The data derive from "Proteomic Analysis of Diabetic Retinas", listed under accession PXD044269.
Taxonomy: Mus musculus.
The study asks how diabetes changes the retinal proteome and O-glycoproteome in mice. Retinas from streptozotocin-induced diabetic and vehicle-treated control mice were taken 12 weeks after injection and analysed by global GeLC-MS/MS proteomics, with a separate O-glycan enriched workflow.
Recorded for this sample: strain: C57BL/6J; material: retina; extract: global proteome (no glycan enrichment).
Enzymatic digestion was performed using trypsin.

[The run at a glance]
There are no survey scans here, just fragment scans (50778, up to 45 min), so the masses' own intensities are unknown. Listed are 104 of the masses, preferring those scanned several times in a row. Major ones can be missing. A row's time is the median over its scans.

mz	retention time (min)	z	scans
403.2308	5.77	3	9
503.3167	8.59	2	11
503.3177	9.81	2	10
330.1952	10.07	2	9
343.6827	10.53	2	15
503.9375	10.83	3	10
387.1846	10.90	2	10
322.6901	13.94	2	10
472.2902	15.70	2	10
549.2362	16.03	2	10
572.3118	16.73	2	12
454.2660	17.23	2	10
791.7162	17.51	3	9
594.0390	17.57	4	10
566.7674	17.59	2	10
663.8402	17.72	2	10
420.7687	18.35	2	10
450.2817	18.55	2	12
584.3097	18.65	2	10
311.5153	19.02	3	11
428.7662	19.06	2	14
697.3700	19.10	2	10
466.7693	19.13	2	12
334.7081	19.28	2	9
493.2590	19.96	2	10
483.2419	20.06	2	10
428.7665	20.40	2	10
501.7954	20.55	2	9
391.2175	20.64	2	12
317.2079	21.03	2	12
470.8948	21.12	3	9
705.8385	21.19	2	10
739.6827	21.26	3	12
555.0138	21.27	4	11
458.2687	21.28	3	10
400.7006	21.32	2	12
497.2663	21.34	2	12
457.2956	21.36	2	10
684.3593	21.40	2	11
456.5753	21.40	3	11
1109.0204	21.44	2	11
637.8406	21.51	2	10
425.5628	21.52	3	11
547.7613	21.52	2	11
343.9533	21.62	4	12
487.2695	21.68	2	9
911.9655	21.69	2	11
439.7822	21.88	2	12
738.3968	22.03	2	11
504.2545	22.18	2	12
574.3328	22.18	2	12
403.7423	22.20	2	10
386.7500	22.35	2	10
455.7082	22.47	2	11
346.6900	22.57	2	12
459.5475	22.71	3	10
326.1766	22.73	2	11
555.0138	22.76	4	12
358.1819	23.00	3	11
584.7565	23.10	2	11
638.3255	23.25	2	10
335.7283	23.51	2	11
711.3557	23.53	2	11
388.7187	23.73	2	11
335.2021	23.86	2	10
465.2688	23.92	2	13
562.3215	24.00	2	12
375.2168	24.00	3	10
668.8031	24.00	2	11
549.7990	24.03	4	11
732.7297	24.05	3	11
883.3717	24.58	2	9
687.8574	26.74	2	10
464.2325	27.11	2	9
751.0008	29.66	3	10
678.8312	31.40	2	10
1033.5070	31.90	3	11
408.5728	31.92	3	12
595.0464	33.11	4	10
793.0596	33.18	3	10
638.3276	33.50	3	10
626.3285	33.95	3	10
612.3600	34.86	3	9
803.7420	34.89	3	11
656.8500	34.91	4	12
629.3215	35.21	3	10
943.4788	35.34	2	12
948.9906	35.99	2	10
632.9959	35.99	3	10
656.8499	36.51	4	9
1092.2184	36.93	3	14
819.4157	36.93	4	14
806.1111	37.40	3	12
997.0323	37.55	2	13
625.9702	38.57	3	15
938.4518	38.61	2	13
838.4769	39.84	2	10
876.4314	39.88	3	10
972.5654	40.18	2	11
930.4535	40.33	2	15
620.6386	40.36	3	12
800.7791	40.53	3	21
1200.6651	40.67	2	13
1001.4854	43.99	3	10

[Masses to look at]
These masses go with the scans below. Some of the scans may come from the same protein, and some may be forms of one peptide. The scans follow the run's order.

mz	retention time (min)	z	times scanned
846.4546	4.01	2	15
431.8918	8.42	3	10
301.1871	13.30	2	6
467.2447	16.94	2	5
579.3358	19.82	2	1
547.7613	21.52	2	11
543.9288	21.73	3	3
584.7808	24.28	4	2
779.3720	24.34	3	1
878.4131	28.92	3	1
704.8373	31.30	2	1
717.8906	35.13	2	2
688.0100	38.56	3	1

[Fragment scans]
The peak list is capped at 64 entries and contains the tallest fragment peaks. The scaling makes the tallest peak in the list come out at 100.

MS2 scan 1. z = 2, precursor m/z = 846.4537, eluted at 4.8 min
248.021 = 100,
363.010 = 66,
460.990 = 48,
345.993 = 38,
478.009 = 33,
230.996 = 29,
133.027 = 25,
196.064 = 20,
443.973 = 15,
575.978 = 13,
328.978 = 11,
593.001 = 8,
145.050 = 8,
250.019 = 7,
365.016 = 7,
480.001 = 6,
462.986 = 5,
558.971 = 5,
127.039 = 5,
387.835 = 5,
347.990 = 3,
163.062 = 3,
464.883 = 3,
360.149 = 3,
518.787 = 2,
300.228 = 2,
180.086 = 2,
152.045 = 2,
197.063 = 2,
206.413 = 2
Peak annotations: no assignments
Proposed sequence: unidentified

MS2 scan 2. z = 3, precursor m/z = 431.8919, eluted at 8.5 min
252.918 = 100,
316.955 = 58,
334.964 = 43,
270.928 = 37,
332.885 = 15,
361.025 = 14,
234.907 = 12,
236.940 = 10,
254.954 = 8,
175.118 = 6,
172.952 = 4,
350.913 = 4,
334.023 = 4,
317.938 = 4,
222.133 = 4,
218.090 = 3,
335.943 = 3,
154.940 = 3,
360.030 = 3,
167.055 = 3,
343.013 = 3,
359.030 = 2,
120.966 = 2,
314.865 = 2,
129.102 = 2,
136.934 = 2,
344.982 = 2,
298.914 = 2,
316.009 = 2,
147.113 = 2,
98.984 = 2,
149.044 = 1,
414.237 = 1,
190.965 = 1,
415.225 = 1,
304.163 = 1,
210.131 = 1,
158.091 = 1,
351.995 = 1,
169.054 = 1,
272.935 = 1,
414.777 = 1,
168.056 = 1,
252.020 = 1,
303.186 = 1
Peak annotations: no assignments
Proposed sequence: unknown

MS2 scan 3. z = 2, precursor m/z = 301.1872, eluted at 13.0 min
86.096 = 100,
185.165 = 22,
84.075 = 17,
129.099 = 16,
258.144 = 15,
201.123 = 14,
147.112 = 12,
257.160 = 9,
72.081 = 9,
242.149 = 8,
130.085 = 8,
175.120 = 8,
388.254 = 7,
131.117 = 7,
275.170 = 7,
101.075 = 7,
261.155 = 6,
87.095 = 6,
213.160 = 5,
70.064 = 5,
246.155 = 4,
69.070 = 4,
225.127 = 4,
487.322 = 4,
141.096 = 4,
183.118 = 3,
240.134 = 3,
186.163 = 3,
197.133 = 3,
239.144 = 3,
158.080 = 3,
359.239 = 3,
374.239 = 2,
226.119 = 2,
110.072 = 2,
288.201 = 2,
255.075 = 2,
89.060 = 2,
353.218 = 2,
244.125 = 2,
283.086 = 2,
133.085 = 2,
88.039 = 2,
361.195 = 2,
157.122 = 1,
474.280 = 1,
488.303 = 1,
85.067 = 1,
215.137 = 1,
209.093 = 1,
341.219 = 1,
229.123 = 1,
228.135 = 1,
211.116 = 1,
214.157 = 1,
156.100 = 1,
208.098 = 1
Peak annotations: no assignments
Proposed sequence: no peptide assigned

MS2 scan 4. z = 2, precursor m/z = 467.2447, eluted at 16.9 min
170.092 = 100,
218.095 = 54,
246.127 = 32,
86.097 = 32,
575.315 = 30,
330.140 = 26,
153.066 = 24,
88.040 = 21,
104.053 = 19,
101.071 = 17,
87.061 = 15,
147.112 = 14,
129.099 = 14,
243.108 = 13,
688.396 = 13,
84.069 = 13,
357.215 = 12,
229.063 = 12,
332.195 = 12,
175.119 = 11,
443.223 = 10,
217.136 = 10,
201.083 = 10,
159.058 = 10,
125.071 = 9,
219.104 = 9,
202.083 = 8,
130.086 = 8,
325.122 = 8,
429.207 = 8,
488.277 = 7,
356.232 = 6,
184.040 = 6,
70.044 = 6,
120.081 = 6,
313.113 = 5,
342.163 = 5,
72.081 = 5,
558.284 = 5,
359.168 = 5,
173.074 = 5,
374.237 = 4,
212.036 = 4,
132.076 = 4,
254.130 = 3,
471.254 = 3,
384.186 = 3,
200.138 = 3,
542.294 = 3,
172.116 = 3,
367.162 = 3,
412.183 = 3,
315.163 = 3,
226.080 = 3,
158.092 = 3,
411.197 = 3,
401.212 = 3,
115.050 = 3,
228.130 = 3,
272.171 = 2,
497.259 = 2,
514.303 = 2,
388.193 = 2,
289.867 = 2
Peak annotations: a_2+ (218.095), imm. L/I (86.097), y_5+ (575.315), internal SNQ (330.140), imm. M (104.053), imm. Q (101.071), y_1+ (147.112), y_6+ (688.396), y_3-NH3+ (357.215), b_2-NH3+ (229.063), internal ISNQ (443.223), y_1-NH3+ (130.086), internal SNQV (429.207), y_4+ (488.277), imm. V (72.081), y_5-NH3+ (558.284), b_3+ (359.168), y_3+ (374.237), y_4-NH3+ (471.254), internal ISN (315.163), y_7-H2O++ (401.212)
Proposed sequence: NMISNQVK 99%
Source protein: Complexin-4 (Cplx4, Q80WM3)

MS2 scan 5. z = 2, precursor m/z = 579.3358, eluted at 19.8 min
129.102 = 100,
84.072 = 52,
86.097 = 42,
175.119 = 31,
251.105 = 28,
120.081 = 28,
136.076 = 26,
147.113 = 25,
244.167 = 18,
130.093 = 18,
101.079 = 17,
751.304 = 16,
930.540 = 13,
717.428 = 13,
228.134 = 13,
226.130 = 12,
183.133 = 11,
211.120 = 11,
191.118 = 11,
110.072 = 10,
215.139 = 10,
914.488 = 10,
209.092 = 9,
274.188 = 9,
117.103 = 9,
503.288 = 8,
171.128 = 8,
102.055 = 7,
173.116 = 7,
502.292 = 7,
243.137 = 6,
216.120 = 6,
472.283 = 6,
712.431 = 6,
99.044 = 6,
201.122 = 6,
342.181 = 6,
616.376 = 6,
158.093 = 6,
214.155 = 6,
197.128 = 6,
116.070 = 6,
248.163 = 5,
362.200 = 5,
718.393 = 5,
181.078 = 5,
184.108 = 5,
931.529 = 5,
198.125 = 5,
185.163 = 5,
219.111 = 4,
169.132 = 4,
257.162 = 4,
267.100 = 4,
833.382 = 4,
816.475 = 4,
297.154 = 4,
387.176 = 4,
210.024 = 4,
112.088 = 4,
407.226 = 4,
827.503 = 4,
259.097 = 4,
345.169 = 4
Peak annotations: imm. L/I (86.097), y_1+ (175.119), y_8+ (930.540), y_6+ (717.428), b_2+ (228.134), y_4+ (503.288), b_3+ (342.181), y_5+ (616.376), y_1-NH3+ (158.093), imm. R-NH3 (112.088)
Proposed sequence: VQNVTISQIR 99%
Source protein: Cytosolic endo-beta-N-acetylglucosaminidase (Engase, Q8BX80)

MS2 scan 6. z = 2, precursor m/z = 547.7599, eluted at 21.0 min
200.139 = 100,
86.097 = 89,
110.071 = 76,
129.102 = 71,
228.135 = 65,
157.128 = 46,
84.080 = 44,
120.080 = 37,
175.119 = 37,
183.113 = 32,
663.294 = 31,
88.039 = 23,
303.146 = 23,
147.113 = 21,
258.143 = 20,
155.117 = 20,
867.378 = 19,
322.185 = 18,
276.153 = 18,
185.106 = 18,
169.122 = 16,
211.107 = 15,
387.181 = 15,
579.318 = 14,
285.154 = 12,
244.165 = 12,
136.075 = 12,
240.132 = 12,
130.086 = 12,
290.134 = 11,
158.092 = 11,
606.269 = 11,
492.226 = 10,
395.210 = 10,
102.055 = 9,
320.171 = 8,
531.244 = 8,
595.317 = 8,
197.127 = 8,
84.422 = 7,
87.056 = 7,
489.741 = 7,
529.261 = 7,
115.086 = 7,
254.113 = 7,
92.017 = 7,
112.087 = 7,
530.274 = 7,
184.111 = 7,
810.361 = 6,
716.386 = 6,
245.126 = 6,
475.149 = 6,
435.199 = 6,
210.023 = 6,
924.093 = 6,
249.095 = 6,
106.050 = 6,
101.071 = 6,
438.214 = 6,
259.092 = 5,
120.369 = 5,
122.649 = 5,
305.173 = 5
Peak annotations: a_2+ (200.139), imm. L/I (86.097), y_1-H2O+ (129.102), b_2+ (228.135), imm. K-NH3 (84.080), imm. F (120.080), y_7+ (663.294), y_1+ (147.113), y_2-H2O+ (258.143), y_9+ (867.378), y_2+ (276.153), b_2-NH3+ (211.107), y_3-H2O+ (387.181), b_3+ (285.154), y_1-NH3+ (130.086), y_6+ (606.269), y_4+ (492.226), imm. E (102.055), y_5-H2O+ (531.244), a_1+ (87.056), y_8+ (810.361), internal EE (259.092)
Proposed sequence: NLGFGGGSEEK 99%
Source protein: Complexin-4 (Cplx4, Q80WM3)

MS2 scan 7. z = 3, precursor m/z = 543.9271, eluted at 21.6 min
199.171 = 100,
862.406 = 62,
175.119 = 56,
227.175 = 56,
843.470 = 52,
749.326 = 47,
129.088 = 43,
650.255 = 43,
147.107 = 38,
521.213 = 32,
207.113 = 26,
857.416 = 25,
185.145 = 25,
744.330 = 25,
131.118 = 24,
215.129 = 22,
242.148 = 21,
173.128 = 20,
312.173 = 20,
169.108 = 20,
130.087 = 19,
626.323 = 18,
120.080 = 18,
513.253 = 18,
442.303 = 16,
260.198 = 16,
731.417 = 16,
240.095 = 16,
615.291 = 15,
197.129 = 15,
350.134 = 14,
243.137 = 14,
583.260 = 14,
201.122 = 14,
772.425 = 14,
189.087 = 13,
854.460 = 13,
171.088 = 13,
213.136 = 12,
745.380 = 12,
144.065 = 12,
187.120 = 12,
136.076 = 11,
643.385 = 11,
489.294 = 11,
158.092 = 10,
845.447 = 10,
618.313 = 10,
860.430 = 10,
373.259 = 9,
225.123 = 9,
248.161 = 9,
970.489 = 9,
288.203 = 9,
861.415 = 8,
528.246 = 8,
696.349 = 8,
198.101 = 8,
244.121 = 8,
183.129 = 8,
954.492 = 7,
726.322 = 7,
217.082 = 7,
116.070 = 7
Peak annotations: y_1+ (175.119), y_7+ (857.416), y_6+ (744.330), y_2+ (312.173), y_5+ (615.291), y_1-NH3+ (158.092), y_8+ (970.489), y_4+ (528.246), y_6-H2O+ (726.322)
Proposed sequence: VDSTEQIIESSEHR 90%
Source protein: Interphotoreceptor matrix proteoglycan 2 (Impg2, Q80XH2)

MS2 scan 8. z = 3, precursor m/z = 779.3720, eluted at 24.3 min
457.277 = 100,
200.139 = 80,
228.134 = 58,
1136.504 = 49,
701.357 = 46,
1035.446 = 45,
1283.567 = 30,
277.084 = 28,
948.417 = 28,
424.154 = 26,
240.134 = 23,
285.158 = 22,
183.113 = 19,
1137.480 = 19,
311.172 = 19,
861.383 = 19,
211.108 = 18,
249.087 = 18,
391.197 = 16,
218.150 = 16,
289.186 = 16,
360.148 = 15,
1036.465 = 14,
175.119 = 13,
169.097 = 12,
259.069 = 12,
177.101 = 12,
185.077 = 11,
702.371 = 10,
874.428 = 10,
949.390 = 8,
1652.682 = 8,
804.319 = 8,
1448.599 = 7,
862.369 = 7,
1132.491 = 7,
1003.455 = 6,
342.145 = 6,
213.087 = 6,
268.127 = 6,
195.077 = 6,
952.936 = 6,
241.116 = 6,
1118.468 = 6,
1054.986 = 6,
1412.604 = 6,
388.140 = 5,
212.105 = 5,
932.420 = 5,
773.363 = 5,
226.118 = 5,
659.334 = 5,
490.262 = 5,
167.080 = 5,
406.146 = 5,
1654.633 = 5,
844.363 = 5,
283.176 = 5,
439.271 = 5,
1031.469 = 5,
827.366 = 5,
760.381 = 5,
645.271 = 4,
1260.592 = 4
Peak annotations: y_5+ (457.277), a_2+ (200.139), b_2+ (228.134), b_10+ (948.417), internal PAA (240.134), b_3+ (285.158), internal PAAA (311.172), b_2-NH3+ (211.108), y_2+ (218.150), y_3+ (289.186), y_10+ (874.428), y_12+ (1132.491), y_11+ (1003.455), b_3-NH3+ (268.127), y_20++ (952.936), y_22++ (1054.986), p-H2O+++ (773.363), y_7+ (659.334), y_8+ (760.381), y_13+ (1260.592)
Proposed sequence: NLGFGGGSEEKKEEGGTSDPAAAK 99%
Source protein: Complexin-4 (Cplx4, Q80WM3)

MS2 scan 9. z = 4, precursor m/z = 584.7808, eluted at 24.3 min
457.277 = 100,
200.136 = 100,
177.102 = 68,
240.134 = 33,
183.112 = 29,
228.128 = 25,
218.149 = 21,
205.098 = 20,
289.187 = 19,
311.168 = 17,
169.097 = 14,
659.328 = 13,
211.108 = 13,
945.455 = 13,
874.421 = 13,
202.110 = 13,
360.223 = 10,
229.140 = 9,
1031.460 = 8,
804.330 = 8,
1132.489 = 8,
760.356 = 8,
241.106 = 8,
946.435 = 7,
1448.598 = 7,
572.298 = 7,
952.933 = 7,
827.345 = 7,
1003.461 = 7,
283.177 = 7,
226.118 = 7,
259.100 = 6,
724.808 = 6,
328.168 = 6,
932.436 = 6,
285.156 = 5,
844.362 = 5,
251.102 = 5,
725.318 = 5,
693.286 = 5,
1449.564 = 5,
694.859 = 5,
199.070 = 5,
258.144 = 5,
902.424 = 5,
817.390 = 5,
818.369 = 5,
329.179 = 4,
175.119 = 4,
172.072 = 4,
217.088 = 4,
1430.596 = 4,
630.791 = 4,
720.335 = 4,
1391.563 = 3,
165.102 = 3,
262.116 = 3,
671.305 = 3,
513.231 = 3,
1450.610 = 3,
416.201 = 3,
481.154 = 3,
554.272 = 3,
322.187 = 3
The same neutral mass as scan 8, at another charge and at about the same time. Shared peaks include that scan's y_2+, y_3+, y_5+, y_7+, y_10+, y_11+, y_12+ and y_20++.
Peak annotations: y_5+ (457.277), a_2+ (200.136), internal GF-CO (177.102), internal PAA (240.134), y_2+ (218.149), internal GF (205.098), y_3+ (289.187), internal PAAA (311.168), internal PA (169.097), y_7+ (659.328), b_2-NH3+ (211.108), y_10+ (874.421), y_4+ (360.223), y_5++ (229.140), y_12+ (1132.489), b_15++ (760.356), y_6+ (572.298), y_20++ (952.933), y_11+ (1003.461), internal GGGS (259.100), b_3+ (285.156), y_14++ (694.859), internal EK (258.144), y_9+ (817.390), internal GGG (172.072), internal GFG (262.116)
Proposed sequence: NLGFGGGSEEKKEEGGTSDPAAAK 99%
Source protein: Complexin-4 (Cplx4, Q80WM3)

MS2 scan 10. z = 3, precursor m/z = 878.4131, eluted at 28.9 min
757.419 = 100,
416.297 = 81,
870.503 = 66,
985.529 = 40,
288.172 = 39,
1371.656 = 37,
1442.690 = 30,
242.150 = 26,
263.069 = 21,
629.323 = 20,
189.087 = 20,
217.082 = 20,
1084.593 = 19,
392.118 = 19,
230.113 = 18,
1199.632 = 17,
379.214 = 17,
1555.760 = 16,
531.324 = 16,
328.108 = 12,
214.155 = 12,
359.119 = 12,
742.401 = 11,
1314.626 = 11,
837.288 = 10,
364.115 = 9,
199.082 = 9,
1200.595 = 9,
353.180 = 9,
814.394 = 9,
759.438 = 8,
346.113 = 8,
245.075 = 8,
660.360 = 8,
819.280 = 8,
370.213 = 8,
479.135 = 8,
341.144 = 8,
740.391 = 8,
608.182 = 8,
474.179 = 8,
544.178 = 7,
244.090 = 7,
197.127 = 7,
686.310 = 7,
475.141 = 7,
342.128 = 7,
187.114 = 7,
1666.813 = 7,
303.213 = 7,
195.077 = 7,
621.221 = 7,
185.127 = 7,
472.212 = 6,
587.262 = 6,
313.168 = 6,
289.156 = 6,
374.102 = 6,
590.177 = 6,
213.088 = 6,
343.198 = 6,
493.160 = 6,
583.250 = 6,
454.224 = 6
Peak annotations: y_6+ (757.419), y_3+ (416.297), y_7+ (870.503), y_8+ (985.529), y_12+ (1371.656), y_13+ (1442.690), internal QI (242.150), internal M[Oxidation]D (263.069), a_2+ (189.087), b_2+ (217.082), y_9+ (1084.593), internal TQ (230.113), y_10+ (1199.632), y_6++ (379.214), y_4+ (531.324), internal QI-CO (214.155), internal AGDD (359.119), b_7+ (837.288), b_3+ (364.115), b_3-H2O+ (346.113), internal DE (245.075), y_5+ (660.360), b_7-H2O+ (819.280), y_6-H2O++ (370.213), b_4+ (479.135), y_6-NH3+ (740.391), b_5+ (608.182), internal DETQ (474.179), internal AGD (244.090), internal PED (342.128), y_15-NH3+ (1666.813), y_2+ (303.213), internal LA (185.127), b_5-H2O+ (590.177), internal TQI (343.198), internal M[Oxidation]DET (493.160)
Proposed sequence: SEM[Oxidation]DETQIQLAGDDVDLPEDLRK 99%
Source protein: Complexin-4 (Cplx4, Q80WM3)

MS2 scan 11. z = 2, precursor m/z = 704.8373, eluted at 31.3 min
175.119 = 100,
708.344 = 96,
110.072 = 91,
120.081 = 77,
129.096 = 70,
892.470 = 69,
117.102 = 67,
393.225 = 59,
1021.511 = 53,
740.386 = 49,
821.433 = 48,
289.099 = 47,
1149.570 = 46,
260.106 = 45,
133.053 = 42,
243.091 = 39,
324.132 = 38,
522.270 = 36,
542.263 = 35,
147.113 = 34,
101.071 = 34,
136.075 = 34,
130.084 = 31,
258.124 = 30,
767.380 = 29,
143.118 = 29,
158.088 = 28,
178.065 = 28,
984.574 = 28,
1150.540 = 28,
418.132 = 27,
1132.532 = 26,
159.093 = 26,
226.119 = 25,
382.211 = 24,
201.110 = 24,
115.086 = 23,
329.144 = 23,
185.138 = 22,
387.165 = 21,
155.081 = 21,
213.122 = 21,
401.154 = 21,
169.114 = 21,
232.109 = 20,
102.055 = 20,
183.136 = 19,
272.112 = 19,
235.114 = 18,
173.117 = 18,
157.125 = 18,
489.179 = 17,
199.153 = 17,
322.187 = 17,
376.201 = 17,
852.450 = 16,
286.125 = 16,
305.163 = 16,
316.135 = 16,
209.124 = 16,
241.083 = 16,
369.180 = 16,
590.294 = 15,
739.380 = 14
Peak annotations: y_1+ (175.119), y_5+ (708.344), imm. F (120.081), y_7+ (892.470), y_3+ (393.225), y_8+ (1021.511), y_6+ (821.433), y_9+ (1149.570), b_2+ (260.106), y_4+ (522.270), imm. Q (101.071), y_9-NH3+ (1132.532), imm. W (159.093), internal QEA (329.144), internal WEA (387.165), a_2+ (232.109), imm. E (102.055), internal C[Carbamidomethyl]QEA (489.179), y_2+ (322.187), y_3-NH3+ (376.201), y_2-NH3+ (305.163)
Proposed sequence: VC[Carbamidomethyl]QEAIWEAFR 99%
Source protein: Interphotoreceptor matrix proteoglycan 2 (Impg2, Q80XH2)

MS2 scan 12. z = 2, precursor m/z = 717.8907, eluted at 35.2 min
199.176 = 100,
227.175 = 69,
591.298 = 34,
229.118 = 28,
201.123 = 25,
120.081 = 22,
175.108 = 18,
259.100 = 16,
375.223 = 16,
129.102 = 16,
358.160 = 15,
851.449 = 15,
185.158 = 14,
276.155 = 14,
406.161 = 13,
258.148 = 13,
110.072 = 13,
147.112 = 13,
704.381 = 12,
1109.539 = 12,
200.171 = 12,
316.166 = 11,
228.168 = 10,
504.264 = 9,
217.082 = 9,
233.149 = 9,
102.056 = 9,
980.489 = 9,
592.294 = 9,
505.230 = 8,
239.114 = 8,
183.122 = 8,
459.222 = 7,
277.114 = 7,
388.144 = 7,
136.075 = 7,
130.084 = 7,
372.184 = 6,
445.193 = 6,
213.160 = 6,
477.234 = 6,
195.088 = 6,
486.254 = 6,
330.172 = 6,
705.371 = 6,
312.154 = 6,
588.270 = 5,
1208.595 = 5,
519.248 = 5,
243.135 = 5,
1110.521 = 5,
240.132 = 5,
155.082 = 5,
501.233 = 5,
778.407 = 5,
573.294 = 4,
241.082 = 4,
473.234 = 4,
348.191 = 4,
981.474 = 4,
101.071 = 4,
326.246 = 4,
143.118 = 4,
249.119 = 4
Peak annotations: b_2+ (227.175), y_5+ (591.298), imm. F (120.081), y_3+ (375.223), y_1-H2O+ (129.102), internal VEE (358.160), y_7+ (851.449), y_2+ (276.155), internal EEF (406.161), y_1+ (147.112), y_6+ (704.381), y_9+ (1109.539), y_4+ (504.264), imm. E (102.056), y_8+ (980.489), internal VEEF (505.230), y_1-NH3+ (130.084), internal SEVE (445.193), internal EFIS (477.234), y_4-H2O+ (486.254), y_10+ (1208.595), internal EEFI (519.248), internal FIS (348.191), b_3+ (326.246)
Proposed sequence: LLVEEFISEVEK 99%
Source protein: Interphotoreceptor matrix proteoglycan 2 (Impg2, Q80XH2)

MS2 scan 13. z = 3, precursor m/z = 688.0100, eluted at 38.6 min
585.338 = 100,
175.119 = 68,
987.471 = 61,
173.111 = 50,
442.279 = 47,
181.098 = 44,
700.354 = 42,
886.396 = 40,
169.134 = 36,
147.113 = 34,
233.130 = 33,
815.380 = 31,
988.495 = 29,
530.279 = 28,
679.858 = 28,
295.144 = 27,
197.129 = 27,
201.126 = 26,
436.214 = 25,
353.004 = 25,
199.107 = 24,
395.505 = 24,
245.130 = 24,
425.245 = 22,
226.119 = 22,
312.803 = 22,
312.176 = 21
Peak annotations: no assignments
Proposed sequence: none found

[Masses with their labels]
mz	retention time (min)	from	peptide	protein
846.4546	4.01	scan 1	unassigned	-
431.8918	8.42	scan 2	unassigned	-
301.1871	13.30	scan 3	unassigned	-
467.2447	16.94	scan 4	NMISNQVK	Cplx4
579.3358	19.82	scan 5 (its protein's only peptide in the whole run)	VQNVTISQIR	Engase (rests on one peptide)
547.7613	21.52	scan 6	NLGFGGGSEEK	Cplx4
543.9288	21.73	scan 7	VDSTEQIIESSEHR	Impg2
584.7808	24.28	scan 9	NLGFGGGSEEKKEEGGTSDPAAAK	Cplx4
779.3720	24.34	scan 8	NLGFGGGSEEKKEEGGTSDPAAAK	Cplx4
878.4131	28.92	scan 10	SEM[Oxidation]DETQIQLAGDDVDLPEDLRK	Cplx4
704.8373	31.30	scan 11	VC[Carbamidomethyl]QEAIWEAFR	Impg2
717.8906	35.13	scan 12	LLVEEFISEVEK	Impg2
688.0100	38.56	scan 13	unassigned	-

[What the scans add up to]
- Scans 4, 6, 8, 9 and 10: 4 peptides of Complexin-4 (Cplx4, Q80WM3). These scans cover residues 7-38 and 86-108 of its 160 residues.
- Scans 7, 11 and 12: 3 peptides of Interphotoreceptor matrix proteoglycan 2 (Impg2, Q80XH2). These scans cover residues 105-115, 264-275 and 661-674 of its 1243 residues.